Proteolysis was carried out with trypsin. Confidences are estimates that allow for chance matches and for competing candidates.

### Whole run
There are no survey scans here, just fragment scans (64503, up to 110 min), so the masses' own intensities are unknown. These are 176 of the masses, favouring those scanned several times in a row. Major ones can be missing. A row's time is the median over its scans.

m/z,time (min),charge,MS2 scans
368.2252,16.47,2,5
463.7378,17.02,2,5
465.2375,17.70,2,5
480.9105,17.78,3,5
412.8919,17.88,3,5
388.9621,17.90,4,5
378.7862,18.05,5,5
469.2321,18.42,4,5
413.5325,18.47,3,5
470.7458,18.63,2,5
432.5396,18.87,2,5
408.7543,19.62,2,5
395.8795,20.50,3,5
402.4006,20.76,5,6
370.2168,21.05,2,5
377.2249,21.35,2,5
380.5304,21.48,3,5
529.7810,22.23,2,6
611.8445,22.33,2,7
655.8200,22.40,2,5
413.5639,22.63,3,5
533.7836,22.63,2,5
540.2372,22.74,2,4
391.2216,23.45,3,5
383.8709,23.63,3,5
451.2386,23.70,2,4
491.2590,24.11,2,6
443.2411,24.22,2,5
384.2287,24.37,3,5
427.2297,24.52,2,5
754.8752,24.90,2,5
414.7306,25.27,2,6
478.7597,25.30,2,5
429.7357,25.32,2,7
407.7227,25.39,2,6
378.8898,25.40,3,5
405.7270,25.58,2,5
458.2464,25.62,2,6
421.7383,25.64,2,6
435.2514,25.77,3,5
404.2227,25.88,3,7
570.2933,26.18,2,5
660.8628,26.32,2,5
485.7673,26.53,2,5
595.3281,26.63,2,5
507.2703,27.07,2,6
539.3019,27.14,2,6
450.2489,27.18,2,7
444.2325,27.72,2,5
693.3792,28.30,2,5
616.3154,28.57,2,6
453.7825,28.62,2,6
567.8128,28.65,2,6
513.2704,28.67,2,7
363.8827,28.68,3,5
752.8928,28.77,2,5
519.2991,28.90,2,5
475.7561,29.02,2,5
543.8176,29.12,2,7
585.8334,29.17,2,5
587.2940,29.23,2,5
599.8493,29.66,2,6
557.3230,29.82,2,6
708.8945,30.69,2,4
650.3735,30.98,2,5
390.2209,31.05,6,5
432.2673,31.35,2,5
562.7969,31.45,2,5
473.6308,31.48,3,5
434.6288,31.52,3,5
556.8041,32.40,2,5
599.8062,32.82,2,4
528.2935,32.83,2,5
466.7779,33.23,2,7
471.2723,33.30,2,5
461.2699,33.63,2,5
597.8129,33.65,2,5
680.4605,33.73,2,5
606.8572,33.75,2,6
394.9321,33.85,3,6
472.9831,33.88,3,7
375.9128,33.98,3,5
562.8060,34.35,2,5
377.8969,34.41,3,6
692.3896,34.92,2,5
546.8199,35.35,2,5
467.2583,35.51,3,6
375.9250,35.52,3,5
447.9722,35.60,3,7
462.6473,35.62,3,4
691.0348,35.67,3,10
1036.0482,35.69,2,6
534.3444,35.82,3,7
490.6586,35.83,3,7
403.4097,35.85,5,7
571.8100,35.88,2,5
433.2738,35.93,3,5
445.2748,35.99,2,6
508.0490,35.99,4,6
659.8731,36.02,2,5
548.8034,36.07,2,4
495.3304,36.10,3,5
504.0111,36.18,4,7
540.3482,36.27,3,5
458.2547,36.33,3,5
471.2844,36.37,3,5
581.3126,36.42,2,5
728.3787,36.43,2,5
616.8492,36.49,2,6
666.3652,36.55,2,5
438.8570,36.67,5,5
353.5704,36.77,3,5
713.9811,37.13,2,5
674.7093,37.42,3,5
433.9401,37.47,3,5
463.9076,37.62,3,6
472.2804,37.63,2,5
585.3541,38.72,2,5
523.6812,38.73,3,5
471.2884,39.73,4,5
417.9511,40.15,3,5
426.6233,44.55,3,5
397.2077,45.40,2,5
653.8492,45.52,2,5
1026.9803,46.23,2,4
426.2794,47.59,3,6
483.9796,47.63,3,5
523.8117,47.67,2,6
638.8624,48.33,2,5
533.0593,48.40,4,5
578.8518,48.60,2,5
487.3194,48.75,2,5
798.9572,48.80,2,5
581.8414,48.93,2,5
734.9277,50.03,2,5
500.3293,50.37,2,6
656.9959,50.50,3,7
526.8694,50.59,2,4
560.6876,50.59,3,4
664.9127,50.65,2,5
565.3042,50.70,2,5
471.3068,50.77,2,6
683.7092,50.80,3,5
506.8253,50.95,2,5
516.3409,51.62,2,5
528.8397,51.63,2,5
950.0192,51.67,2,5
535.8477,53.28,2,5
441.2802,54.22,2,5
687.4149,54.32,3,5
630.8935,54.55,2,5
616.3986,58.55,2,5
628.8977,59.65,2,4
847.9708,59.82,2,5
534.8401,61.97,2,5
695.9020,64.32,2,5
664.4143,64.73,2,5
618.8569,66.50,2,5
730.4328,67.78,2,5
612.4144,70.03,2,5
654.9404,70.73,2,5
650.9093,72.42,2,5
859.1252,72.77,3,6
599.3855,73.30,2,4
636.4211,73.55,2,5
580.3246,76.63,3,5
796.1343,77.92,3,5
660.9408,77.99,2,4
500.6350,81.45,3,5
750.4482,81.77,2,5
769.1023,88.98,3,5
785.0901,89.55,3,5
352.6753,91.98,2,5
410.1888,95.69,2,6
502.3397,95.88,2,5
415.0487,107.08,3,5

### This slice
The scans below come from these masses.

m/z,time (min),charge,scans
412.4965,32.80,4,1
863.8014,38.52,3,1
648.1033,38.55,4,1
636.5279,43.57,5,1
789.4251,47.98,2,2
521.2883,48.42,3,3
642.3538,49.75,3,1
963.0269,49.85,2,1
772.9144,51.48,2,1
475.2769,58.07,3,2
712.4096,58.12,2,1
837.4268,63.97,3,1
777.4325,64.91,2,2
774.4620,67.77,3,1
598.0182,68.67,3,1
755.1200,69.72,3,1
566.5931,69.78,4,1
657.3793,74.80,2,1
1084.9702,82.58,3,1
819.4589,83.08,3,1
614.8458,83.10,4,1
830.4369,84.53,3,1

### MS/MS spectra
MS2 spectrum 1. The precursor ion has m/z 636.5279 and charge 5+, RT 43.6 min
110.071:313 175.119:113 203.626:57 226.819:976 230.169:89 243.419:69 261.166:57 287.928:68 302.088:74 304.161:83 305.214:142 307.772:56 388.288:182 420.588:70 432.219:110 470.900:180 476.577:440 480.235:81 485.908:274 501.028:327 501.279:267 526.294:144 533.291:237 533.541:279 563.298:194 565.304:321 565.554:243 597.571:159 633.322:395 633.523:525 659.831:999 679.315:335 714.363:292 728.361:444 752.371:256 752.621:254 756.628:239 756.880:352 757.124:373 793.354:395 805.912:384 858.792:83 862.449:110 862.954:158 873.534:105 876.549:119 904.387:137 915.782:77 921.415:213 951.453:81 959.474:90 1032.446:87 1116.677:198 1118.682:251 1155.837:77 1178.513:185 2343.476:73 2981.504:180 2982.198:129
Plausible peptides:
1. (tmtpro)-EELERENNHLK(tmtpro)EQQNGW(kyn)QER, probable
Annotated peaks: 110.071 immonium H, 175.119 y1, 304.161 y2, 305.214 intact tag, 432.219 y3, 485.908 b9^3, 563.298 b2, 659.831 b8^2, 679.315 y5, 728.361 b9^2, 793.354 y6, 805.912 y10^2, 862.449 y11^2, 862.954 y11^2+i, 904.387 y7-NH3, 915.782 y19^3, 921.415 y7, 1032.446 y8-NH3, 1178.513 y9

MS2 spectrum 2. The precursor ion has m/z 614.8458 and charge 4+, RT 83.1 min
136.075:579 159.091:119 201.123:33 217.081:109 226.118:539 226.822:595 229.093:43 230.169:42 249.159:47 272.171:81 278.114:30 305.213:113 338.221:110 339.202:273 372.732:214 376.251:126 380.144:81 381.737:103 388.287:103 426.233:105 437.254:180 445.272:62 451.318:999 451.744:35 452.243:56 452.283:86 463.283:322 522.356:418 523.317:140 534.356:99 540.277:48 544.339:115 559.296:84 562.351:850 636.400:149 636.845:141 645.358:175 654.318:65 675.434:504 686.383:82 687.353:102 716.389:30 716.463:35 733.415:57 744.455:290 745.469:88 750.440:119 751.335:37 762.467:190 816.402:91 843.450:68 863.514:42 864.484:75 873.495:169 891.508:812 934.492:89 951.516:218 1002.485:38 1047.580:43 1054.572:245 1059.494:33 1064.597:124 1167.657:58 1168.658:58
Plausible peptides:
1. (tmtpro)-ASVLSEYLPQISNNNAK(tmtpro), confident
Annotated peaks: 136.075 immonium Y, 201.123 int. LS, 217.081 int. SE, 226.118 int. PQ, 229.093 int. NN, 305.213 intact tag, 339.202 int. LPQ, 376.251 b1, 380.144 int. SEY, 426.233 int. PQIS, 445.272 b2-H2O, 451.318 y1, 452.283 int. LPQI, 463.283 b2, 522.356 y2, 534.356 a3, 540.277 int. PQISN, 544.339 b3-H2O, 562.351 b3, 636.400 y3, 636.845 y9-NH3^2, 645.358 y9^2, 654.318 int. PQISNN, 675.434 b4, 733.415 y4-NH3, 744.455 b5-H2O, 750.440 y4, 762.467 b5, 863.514 a6, 864.484 y5, 873.495 b6-H2O, 891.508 b6, 934.492 y6-NH3, 951.516 y6, 1047.580 y7-NH3, 1054.572 b7, 1064.597 y7, 1167.657 b8, 1168.658 b8+i

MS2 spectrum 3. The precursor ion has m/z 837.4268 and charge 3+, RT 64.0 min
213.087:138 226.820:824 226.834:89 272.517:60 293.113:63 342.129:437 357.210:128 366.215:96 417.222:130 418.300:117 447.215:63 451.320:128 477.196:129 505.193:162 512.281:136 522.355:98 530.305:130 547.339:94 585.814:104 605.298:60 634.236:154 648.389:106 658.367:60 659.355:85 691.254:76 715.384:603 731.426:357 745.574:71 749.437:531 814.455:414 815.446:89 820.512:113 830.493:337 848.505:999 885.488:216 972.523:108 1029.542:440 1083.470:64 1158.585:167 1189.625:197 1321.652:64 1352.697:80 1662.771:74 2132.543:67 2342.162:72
Plausible peptides:
1. (tmtpro)-LETTVPDEYQ(deam)GSAVGQINQR, confident
Annotated peaks: 213.087 int. PD, 293.113 int. EY, 342.129 int. PDE, 417.222 y3, 418.300 b1, 505.193 int. PDEY, 530.305 y4, 547.339 b2, 634.236 int. PDEYQ(deam), 648.389 b3, 658.367 y5, 691.254 int. PDEYQ(deam)G, 715.384 y6, 731.426 b4-H2O, 749.437 b4, 814.455 y7, 820.512 a5, 830.493 b5-H2O, 848.505 b5, 885.488 y8, 972.523 y9, 1029.542 y10, 1158.585 y11, 1189.625 b8, 1321.652 y12, 1352.697 b9, 1662.771 y15

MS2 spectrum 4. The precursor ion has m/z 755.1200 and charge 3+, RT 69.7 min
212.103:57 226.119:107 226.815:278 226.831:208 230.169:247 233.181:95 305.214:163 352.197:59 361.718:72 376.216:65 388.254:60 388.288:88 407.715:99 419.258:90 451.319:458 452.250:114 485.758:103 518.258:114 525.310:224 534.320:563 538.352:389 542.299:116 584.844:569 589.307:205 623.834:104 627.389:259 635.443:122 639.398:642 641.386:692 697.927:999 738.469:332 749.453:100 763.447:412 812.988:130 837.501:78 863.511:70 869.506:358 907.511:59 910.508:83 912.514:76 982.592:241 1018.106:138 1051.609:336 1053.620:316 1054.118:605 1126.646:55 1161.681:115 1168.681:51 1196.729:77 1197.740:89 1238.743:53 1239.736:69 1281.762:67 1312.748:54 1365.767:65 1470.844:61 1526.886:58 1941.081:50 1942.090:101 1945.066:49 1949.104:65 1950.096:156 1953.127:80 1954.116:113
Plausible peptides:
1. (tmtpro)-NTK(tmtpro)DTILMVTSK(tmtpro), confident
Annotated peaks: 305.214 intact tag, 419.258 b1, 451.319 y1, 525.310 b4-H2O^2, 534.320 b4^2, 538.352 y2, 584.844 b5^2, 639.398 y3, 641.386 b6^2, 697.927 b7^2, 738.469 y4, 749.453 parent-NH3^3, 763.447 b8^2, 812.988 b9^2, 863.511 b10^2, 869.506 y5, 982.592 y6, 1168.681 b5, 1196.729 y8, 1197.740 y8+i, 1281.762 b6

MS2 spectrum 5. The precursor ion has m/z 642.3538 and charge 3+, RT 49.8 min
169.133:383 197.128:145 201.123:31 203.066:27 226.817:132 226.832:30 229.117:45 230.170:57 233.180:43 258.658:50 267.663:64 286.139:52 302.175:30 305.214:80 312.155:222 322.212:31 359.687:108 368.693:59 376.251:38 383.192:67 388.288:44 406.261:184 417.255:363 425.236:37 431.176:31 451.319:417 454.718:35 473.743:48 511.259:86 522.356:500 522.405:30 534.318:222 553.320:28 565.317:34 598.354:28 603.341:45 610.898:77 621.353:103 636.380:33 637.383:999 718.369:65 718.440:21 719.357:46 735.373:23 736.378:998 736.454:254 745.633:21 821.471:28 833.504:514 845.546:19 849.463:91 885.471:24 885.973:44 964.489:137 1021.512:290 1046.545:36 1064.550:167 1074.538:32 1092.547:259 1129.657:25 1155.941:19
Plausible peptides:
1. (tmtpro)-TQSDIDGAPVDAK(tmtpro), confident
Annotated peaks: 169.133 int. PV-CO, 197.128 int. PV, 201.123 int. DI-CO, 203.066 int. SD, 229.117 int. DI, 286.139 int. IDG, 305.214 intact tag, 312.155 int. PVD, 383.192 int. APVD, 406.261 b1, 417.255 y5^2, 431.176 int. SDID, 451.319 y1, 522.356 y2, 534.318 b2, 603.341 b3-H2O, 621.353 b3, 637.383 y3, 718.369 b4-H2O, 718.440 y4-H2O, 719.357 b4-NH3, 736.378 b4, 736.454 y4, 821.471 a5, 833.504 y5, 849.463 b5, 964.489 b6, 1021.512 b7, 1064.550 a8, 1074.538 b8-H2O, 1092.547 b8

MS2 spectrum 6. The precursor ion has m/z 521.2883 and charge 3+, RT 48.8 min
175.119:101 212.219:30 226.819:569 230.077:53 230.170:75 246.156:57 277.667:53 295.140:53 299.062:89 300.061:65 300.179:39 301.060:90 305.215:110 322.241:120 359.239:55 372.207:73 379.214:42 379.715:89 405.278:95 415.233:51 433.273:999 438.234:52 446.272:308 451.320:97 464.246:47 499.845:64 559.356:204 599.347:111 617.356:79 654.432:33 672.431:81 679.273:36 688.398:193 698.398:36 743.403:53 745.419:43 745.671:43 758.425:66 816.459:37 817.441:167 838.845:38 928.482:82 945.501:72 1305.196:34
Plausible peptides:
1. (tmtpro)-QPSQEELSIAR, confident
Annotated peaks: 175.119 y1, 246.156 y2, 305.215 intact tag, 359.239 y3, 405.278 a1, 433.273 b1, 446.272 y4, 464.246 y8-H2O^2, 559.356 y5, 599.347 b3-H2O, 617.356 b3, 688.398 y6, 745.419 b4, 817.441 y7, 945.501 y8

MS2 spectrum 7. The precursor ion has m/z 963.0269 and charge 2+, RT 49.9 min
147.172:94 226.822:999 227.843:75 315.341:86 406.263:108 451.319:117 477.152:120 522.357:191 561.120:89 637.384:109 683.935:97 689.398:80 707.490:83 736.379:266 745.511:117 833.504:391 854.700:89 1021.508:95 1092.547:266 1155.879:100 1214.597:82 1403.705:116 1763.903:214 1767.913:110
The same neutral mass as scan 5, at another charge and at about the same time. Shared peaks include that scan's b1, b4, b7, b8, y1, y2, y3 and y5.
Plausible peptides:
1. (tmtpro)-TQSDIDGAPVDAK(tmtpro), confident
Annotated peaks: 406.263 b1, 451.319 y1, 522.357 y2, 637.384 y3, 736.379 b4, 833.504 y5, 1021.508 b7, 1092.547 b8, 1403.705 b11

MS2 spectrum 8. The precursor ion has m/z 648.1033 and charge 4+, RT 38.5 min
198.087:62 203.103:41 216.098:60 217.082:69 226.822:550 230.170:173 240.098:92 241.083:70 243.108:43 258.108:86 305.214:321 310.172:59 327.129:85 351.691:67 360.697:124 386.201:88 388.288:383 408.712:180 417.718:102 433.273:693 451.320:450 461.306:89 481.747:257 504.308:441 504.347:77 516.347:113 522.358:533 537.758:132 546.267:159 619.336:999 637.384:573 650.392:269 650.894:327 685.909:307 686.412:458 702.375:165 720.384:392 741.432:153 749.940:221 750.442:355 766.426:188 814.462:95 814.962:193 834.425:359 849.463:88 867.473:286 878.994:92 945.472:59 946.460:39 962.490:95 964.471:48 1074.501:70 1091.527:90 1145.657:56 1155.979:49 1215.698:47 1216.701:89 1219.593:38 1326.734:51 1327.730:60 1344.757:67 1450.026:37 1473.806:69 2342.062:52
Plausible peptides:
1. (tmtpro)-QADTNQEQAK(tmtpro)TEDAK(tmtpro), confident
Annotated peaks: 198.087 int. TN-H2O, 216.098 int. TN, 217.082 int. DT, 240.098 int. QE-H2O, 243.108 int. NQ, 258.108 int. QE, 305.214 intact tag, 433.273 b1, 451.320 y1, 504.308 b2, 504.347 y2-H2O, 522.358 y2, 619.336 b3, 637.384 y3, 650.392 y6^2, 650.894 y6^2+i, 685.909 y7^2, 686.412 y7^2+i, 702.375 b4-H2O, 720.384 b4, 741.432 y8-NH3^2, 749.940 y8^2, 750.442 y8^2+i, 766.426 y4, 814.462 y9^2, 834.425 b5, 849.463 y5-H2O, 867.473 y5, 962.490 b6, 1074.501 b7-NH3, 1091.527 b7, 1219.593 b8

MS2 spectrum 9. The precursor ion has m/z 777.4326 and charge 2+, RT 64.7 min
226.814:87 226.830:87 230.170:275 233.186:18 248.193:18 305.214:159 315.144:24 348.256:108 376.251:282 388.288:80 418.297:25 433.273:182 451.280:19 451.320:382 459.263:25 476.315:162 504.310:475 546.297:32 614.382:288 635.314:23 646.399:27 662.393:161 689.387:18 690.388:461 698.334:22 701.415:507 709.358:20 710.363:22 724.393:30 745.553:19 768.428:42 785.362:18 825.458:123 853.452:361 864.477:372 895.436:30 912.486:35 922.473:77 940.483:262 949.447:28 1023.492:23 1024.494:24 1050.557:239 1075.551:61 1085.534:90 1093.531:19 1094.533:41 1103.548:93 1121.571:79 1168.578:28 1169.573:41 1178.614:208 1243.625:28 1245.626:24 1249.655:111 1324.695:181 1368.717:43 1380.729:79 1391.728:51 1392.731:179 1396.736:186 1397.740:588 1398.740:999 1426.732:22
Plausible peptides:
1. (tmtpro)-AGAWYSYK(tmtpro), confident
Annotated peaks: 305.214 intact tag, 315.144 int. GAW, 348.256 a1, 376.251 b1, 433.273 b2, 451.320 y1, 476.315 a3, 504.310 b3, 614.382 y2, 662.393 a4, 690.388 b4, 701.415 y3, 768.428 parent-H2O^2, 825.458 a5, 853.452 b5, 864.477 y4, 912.486 a6, 922.473 b6-H2O, 940.483 b6, 1050.557 y5, 1075.551 a7, 1085.534 b7-H2O, 1103.548 b7, 1178.614 y7

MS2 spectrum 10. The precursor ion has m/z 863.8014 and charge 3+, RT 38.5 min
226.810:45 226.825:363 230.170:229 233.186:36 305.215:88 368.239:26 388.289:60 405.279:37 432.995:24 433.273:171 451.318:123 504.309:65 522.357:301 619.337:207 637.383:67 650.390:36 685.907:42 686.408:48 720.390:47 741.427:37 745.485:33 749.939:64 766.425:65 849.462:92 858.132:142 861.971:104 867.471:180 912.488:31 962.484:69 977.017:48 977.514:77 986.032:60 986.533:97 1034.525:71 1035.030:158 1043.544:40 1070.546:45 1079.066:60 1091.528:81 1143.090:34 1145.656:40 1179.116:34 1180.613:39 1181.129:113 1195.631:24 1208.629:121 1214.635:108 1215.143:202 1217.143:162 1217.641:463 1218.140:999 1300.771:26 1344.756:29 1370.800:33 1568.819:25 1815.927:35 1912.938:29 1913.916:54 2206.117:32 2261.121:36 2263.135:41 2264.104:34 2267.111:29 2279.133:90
Same neutral mass as scan 8, at another charge and at about the same time. Recurring here: that scan's y1, y2, y3, y4, y5, y6^2, y7^2 and y8^2.
Plausible peptides:
1. (tmtpro)-QADTNQEQAK(tmtpro)TEDAK(tmtpro), confident
Annotated peaks: 305.215 intact tag, 405.279 a1, 433.273 b1, 451.318 y1, 504.309 b2, 522.357 y2, 619.337 b3, 637.383 y3, 650.390 y6^2, 685.907 y7^2, 686.408 y7^2+i, 720.390 b4, 741.427 y8-NH3^2, 749.939 y8^2, 766.425 y4, 849.462 y5-H2O, 858.132 parent-NH3^3, 861.971 b10^2, 867.471 y5, 912.488 b11^2, 962.484 b6, 977.017 b12^2, 977.514 y12-NH3^2, 986.032 y12^2, 986.533 y12^2+i, 1034.525 b13^2, 1035.030 y13-NH3^2, 1043.544 y13^2, 1070.546 y14-NH3^2, 1079.066 y14^2, 1091.528 b7, 1370.800 y7

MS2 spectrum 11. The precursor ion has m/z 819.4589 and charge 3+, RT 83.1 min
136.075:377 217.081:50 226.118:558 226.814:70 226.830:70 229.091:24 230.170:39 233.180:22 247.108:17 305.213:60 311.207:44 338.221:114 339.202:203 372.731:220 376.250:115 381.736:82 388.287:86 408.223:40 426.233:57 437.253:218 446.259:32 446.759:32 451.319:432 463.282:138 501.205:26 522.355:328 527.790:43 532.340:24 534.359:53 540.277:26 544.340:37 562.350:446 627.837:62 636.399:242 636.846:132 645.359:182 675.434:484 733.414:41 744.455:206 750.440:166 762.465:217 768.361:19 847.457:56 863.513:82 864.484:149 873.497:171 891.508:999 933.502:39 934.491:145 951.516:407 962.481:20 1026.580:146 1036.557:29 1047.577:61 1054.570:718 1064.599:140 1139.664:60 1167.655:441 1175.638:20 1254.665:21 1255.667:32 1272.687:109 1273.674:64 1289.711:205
The same neutral mass as scan 2, in a different charge state and at about the same time. The peaks in common include that scan's y1, y2, y3, y4, y5, y6, y7 and y9^2.
Plausible peptides:
1. (tmtpro)-ASVLSEYLPQISNNNAK(tmtpro), confident
Annotated peaks: 136.075 immonium Y, 217.081 int. SE, 226.118 int. PQ, 229.091 int. NN, 305.213 intact tag, 339.202 int. LPQ, 376.250 b1, 426.233 int. PQIS, 451.319 y1, 463.282 b2, 522.355 y2, 534.359 a3, 540.277 int. PQISN, 544.340 b3-H2O, 562.350 b3, 636.399 y3, 636.846 y9-NH3^2, 645.359 y9^2, 675.434 b4, 733.414 y4-NH3, 744.455 b5-H2O, 750.440 y4, 762.465 b5, 847.457 y5-NH3, 863.513 a6, 864.484 y5, 873.497 b6-H2O, 891.508 b6, 933.502 y6-H2O, 934.491 y6-NH3, 951.516 y6, 1026.580 a7, 1036.557 b7-H2O, 1047.577 y7-NH3, 1054.570 b7, 1064.599 y7, 1139.664 a8, 1167.655 b8, 1175.638 y8-NH3, 1272.687 y9-NH3, 1289.711 y9

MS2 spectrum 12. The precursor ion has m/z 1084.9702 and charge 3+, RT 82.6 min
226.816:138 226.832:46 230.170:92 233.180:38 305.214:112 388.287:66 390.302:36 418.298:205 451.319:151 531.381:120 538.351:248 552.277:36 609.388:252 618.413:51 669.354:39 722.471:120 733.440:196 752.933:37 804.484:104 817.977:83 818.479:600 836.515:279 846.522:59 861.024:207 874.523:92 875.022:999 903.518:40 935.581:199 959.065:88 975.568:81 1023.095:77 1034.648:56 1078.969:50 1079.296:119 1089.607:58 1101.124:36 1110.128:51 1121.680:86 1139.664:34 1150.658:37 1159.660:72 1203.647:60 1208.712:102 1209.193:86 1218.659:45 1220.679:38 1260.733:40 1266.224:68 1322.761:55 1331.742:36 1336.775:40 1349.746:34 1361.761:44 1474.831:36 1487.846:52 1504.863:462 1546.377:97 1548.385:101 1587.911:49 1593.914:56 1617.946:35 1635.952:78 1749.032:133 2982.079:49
Plausible peptides:
1. (tmtpro)-LISDLENNK(tmtpro)IPAQSSVVNLASK(tmtpro), confident
Annotated peaks: 305.214 intact tag, 390.302 a1, 418.298 b1, 451.319 y1, 531.381 b2, 538.351 y2, 609.388 y3, 618.413 b3, 722.471 y4, 733.440 b4, 752.933 y12^2, 818.479 b9^2, 836.515 y5, 846.522 b5, 875.022 b10^2, 935.581 y6, 959.065 b12^2, 975.568 b6, 1023.095 b13^2, 1034.648 y7, 1078.969 parent-H2O^3, 1079.296 parent-NH3^3, 1089.607 b7, 1101.124 b15-H2O^2, 1110.128 b15^2, 1121.680 y8, 1139.664 y16^2, 1150.658 b16-H2O^2, 1159.660 b16^2, 1203.647 b8, 1208.712 y9, 1209.193 b17^2, 1260.733 y18^2, 1266.224 b18^2, 1322.761 b19^2, 1336.775 y10, 1361.761 y20^2, 1487.846 y12-NH3, 1504.863 y12, 1617.946 y13, 1635.952 b9, 1749.032 b10

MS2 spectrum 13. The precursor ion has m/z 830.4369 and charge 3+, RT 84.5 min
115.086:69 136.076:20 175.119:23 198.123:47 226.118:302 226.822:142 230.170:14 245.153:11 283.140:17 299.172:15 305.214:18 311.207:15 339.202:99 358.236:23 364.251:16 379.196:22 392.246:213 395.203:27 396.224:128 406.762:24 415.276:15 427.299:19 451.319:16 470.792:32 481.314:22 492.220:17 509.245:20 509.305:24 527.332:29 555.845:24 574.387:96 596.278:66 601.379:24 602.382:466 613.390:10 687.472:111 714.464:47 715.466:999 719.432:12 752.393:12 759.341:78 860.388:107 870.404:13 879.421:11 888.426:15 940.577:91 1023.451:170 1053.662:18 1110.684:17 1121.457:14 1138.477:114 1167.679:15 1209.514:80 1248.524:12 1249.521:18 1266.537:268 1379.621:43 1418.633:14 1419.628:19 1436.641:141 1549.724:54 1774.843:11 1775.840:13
Plausible peptides:
1. (tmtpro)-SPLLPQLGLGADYTYSNGYR, confident
Annotated peaks: 136.076 immonium Y, 175.119 y1, 198.123 int. PQ-CO, 226.118 int. PQ, 299.172 int. QLG, 305.214 intact tag, 339.202 int. LPQ, 364.251 a1, 392.246 b1, 395.203 y3, 396.224 int. PQLG, 492.220 y4-NH3, 509.245 y4, 509.305 int. PQLGL, 574.387 a3, 596.278 y5, 602.382 b3, 687.472 a4, 715.466 b4, 759.341 y6, 860.388 y7, 940.577 b6, 1023.451 y8, 1053.662 b7, 1110.684 b8, 1121.457 y9-NH3, 1138.477 y9, 1209.514 y10, 1248.524 y11-H2O, 1249.521 y11-NH3, 1266.537 y11, 1379.621 y12, 1418.633 y13-H2O, 1419.628 y13-NH3, 1436.641 y13, 1549.724 y14, 1774.843 y16, 1775.840 y16+i

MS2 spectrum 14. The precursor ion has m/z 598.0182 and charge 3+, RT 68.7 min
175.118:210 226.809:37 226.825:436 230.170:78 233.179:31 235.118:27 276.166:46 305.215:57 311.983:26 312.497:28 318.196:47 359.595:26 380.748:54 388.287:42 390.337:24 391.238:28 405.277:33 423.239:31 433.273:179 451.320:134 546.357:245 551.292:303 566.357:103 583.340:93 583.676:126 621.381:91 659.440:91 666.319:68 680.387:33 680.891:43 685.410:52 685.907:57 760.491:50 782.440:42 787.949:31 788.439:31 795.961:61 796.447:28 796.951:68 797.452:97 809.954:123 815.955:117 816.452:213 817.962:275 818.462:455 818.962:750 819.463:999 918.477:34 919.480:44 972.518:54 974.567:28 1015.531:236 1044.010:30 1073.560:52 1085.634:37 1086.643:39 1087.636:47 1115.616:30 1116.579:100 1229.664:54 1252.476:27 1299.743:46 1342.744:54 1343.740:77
Plausible peptides:
1. (tmtpro)-QLLTPLRDQFTR, confident
Annotated peaks: 175.118 y1, 276.166 y2, 305.215 intact tag, 405.277 a1, 423.239 y3, 433.273 b1, 546.357 b2, 551.292 y4, 621.381 b8^2, 659.440 b3, 666.319 y5, 680.387 y11^2, 680.891 y11^2+i, 685.410 b9^2, 685.907 b9^2+i, 760.491 b4, 918.477 y7-NH3, 1015.531 y8-NH3, 1116.579 y9-NH3, 1229.664 y10-NH3, 1342.744 y11-NH3, 1343.740 y11-NH3+i

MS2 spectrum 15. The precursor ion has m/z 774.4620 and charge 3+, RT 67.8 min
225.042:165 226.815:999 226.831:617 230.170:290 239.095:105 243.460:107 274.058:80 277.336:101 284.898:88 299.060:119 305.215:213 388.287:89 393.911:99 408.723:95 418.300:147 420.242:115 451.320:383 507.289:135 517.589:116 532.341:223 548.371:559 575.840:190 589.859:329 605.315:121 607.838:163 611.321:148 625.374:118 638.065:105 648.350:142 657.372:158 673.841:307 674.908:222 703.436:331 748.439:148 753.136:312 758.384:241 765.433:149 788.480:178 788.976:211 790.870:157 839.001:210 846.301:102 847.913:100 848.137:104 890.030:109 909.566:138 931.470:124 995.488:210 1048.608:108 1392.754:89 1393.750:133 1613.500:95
Plausible peptides:
1. (tmtpro)-DK(tmtpro)TNM(ox)VVFLTPK(tmtpro), confident
Annotated peaks: 305.215 intact tag, 420.242 b1, 451.320 y1, 548.371 y2, 607.838 b5^2, 657.372 b6^2, 909.566 y5

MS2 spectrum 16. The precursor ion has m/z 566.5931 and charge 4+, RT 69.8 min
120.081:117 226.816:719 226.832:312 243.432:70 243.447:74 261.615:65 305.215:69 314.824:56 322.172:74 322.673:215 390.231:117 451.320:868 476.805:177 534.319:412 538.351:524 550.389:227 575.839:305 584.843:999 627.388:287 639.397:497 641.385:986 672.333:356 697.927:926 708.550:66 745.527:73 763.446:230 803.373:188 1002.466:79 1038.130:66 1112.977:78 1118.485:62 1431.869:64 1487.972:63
The same neutral mass as scan 4, at another charge and at about the same time. The peaks in common include scan 4's b4^2, b5^2, b6^2, b7^2, b8^2, y1, y2 and y3.
Plausible peptides:
1. (tmtpro)-NTK(tmtpro)DTILMVTSK(tmtpro), confident
Annotated peaks: 305.215 intact tag, 451.320 y1, 476.805 b3^2, 534.319 b4^2, 538.351 y2, 575.839 b5-H2O^2, 584.843 b5^2, 639.397 y3, 641.385 b6^2, 697.927 b7^2, 763.446 b8^2

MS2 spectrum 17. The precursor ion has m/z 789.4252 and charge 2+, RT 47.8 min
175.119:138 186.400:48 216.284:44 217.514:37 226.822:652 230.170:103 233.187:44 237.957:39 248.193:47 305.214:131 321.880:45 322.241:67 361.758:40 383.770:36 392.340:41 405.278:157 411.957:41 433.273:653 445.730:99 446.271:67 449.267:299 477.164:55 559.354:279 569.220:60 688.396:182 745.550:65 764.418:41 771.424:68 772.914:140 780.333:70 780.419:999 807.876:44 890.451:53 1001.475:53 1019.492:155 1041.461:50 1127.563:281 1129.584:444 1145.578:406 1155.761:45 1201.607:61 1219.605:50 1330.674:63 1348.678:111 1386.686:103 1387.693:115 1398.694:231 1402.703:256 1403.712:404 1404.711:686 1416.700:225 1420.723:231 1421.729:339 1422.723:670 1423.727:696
Relative to scan 6, this peptide measures about 15.99 Da heavier. The peaks in common include scan 6's b1, y1, y4, y5 and y6.
Plausible peptides:
1. (tmtpro)-QP(ox)SQEELSIAR, likely
Annotated peaks: 175.119 y1, 305.214 intact tag, 405.278 a1, 433.273 b1, 446.271 y4, 559.354 y5, 688.396 y6, 780.419 parent-H2O^2, 890.451 b5, 1001.475 b6-H2O, 1019.492 b6, 1127.563 y10-H2O, 1145.578 y10, 1201.607 b8-H2O, 1219.605 b8

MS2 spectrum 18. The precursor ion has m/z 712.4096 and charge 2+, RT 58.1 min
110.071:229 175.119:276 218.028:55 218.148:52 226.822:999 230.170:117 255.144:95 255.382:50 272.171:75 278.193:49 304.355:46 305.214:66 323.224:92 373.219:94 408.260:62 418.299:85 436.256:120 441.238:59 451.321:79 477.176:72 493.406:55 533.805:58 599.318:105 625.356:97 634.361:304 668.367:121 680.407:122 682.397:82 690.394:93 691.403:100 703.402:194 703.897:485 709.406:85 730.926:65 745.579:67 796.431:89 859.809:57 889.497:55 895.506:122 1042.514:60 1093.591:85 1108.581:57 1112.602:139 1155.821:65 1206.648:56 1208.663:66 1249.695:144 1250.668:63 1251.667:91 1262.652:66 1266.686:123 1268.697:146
Plausible peptides:
1. (tmtpro)-MVFNVPTRR, confident
Annotated peaks: 175.119 y1, 305.214 intact tag, 408.260 a1, 436.256 b1, 625.356 b8^2, 682.397 b3, 703.402 parent-H2O^2, 703.897 parent-NH3^2, 796.431 b4, 889.497 y7, 895.506 b5, 1093.591 b7, 1249.695 b8

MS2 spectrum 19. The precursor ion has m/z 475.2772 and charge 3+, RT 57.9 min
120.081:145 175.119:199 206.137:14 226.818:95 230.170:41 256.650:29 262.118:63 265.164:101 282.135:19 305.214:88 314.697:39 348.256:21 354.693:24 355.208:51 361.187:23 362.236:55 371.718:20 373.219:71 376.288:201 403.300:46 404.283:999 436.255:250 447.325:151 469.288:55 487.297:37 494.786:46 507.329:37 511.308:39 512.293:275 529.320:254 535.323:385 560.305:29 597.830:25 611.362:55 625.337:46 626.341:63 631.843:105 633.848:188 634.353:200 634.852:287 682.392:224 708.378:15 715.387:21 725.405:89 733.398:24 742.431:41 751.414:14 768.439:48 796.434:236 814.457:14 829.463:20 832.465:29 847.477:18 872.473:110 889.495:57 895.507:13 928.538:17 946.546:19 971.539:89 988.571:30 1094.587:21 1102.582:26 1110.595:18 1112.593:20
The same neutral mass as scan 18, at another charge and at about the same time. Recurring here: scan 18's b1, b3, b4, b5, y1 and y7.
Plausible peptides:
1. (tmtpro)-MVFNVPTRR, confident
Annotated peaks: 120.081 immonium F, 175.119 y1, 256.650 y4-NH3^2, 262.118 int. FN, 265.164 y4^2, 305.214 intact tag, 314.697 y5^2, 355.208 int. PTR, 361.187 int. VFN, 371.718 y6^2, 436.255 b1, 494.786 y8^2, 507.329 a2, 511.308 y4-H2O, 512.293 y4-NH3, 529.320 y4, 535.323 b2, 611.362 y5-NH3, 682.392 b3, 725.405 y6-NH3, 742.431 y6, 768.439 a4, 796.434 b4, 872.473 y7-NH3, 889.495 y7, 895.507 b5, 971.539 y8-NH3, 988.571 y8

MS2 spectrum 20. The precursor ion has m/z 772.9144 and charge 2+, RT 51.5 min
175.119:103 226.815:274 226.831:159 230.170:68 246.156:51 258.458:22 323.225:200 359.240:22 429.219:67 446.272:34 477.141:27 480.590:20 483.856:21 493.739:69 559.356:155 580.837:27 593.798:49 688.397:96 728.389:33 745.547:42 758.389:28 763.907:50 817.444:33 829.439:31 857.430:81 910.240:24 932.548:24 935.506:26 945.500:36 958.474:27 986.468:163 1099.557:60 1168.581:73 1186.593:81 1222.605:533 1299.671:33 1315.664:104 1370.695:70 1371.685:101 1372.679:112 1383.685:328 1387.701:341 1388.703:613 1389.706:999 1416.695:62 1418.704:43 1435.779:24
Relative to scan 6, this peptide measures about 17.03 Da lighter. Shared peaks include that scan's y1, y2, y3, y4, y5, y6, y7 and y8. Shifted by that mass: scan 6's b4 to 728.389.
Plausible peptides:
1. (tmtpro)-Q(-nh3)PSQEELSIAR, likely
Annotated peaks: 175.119 y1, 246.156 y2, 359.240 y3, 446.272 y4, 559.356 y5, 688.397 y6, 728.389 b4, 763.907 parent-H2O^2, 817.444 y7, 829.439 a5, 857.430 b5, 945.500 y8, 958.474 a6, 986.468 b6, 1099.557 b7, 1168.581 b8-H2O, 1186.593 b8, 1299.671 b9

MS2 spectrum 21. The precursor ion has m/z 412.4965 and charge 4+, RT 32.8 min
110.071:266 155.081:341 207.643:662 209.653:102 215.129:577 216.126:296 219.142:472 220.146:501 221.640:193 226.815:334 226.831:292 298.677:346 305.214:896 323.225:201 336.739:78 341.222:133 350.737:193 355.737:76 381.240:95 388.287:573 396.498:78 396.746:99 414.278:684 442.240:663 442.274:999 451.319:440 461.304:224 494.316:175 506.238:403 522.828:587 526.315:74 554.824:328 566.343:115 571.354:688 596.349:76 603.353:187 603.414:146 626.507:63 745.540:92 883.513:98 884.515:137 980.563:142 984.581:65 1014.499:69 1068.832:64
Plausible peptides:
1. (tmtpro)-HPGLK(tmtpro)PM(ox)SR, probable
Annotated peaks: 110.071 immonium H, 221.640 b1^2, 298.677 b3^2, 305.214 intact tag, 396.498 parent-CH4SO^4, 396.746 parent-CH4SO^4+i, 414.278 a1, 442.240 y4-CH4SO, 442.274 b1, 494.316 y6-CH4SO^2, 506.238 y4, 522.828 y7-CH4SO^2, 526.315 y6^2, 554.824 y7^2, 571.354 y8-CH4SO^2, 596.349 b3, 603.353 y8^2, 603.414 int. GLK(tmtpro)

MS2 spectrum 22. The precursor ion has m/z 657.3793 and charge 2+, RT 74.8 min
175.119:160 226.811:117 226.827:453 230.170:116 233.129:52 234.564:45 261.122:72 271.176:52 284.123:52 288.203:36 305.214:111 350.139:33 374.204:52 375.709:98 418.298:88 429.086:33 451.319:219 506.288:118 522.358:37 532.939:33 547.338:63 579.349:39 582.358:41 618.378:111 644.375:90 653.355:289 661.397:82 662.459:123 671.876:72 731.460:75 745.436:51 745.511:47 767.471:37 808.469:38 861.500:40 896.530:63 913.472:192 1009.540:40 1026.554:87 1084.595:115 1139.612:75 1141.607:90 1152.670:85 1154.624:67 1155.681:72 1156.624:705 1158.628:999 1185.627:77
Plausible peptides:
1. (tmtpro)-SNFPYLLR, likely
Annotated peaks: 175.119 y1, 271.176 y2-NH3, 288.203 y2, 305.214 intact tag, 374.204 int. PYL, 506.288 b2, 644.375 y5-NH3, 653.355 b3, 661.397 y5, 808.469 y6, 913.472 b5, 1026.554 b6

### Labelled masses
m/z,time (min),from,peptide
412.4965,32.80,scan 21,(tmtpro)-HPGLK(tmtpro)PM(ox)SR
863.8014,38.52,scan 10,(tmtpro)-QADTNQEQAK(tmtpro)TEDAK(tmtpro)
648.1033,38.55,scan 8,(tmtpro)-QADTNQEQAK(tmtpro)TEDAK(tmtpro)
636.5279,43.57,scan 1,(tmtpro)-EELERENNHLK(tmtpro)EQQNGW(kyn)QER
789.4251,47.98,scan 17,(tmtpro)-QP(ox)SQEELSIAR (uncertain)
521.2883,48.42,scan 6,(tmtpro)-QPSQEELSIAR
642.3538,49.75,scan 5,(tmtpro)-TQSDIDGAPVDAK(tmtpro)
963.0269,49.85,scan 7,(tmtpro)-TQSDIDGAPVDAK(tmtpro)
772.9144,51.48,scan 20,(tmtpro)-Q(-nh3)PSQEELSIAR (uncertain)
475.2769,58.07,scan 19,(tmtpro)-MVFNVPTRR
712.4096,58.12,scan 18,(tmtpro)-MVFNVPTRR
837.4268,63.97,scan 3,(tmtpro)-LETTVPDEYQ(deam)GSAVGQINQR
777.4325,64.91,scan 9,(tmtpro)-AGAWYSYK(tmtpro)
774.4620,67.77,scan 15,(tmtpro)-DK(tmtpro)TNM(ox)VVFLTPK(tmtpro)
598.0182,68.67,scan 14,(tmtpro)-QLLTPLRDQFTR
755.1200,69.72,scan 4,(tmtpro)-NTK(tmtpro)DTILMVTSK(tmtpro)
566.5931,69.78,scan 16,(tmtpro)-NTK(tmtpro)DTILMVTSK(tmtpro)
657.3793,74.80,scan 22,(tmtpro)-SNFPYLLR (uncertain)
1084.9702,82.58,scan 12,(tmtpro)-LISDLENNK(tmtpro)IPAQSSVVNLASK(tmtpro)
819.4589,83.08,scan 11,(tmtpro)-ASVLSEYLPQISNNNAK(tmtpro)
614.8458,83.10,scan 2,(tmtpro)-ASVLSEYLPQISNNNAK(tmtpro)
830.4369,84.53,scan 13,(tmtpro)-SPLLPQLGLGADYTYSNGYR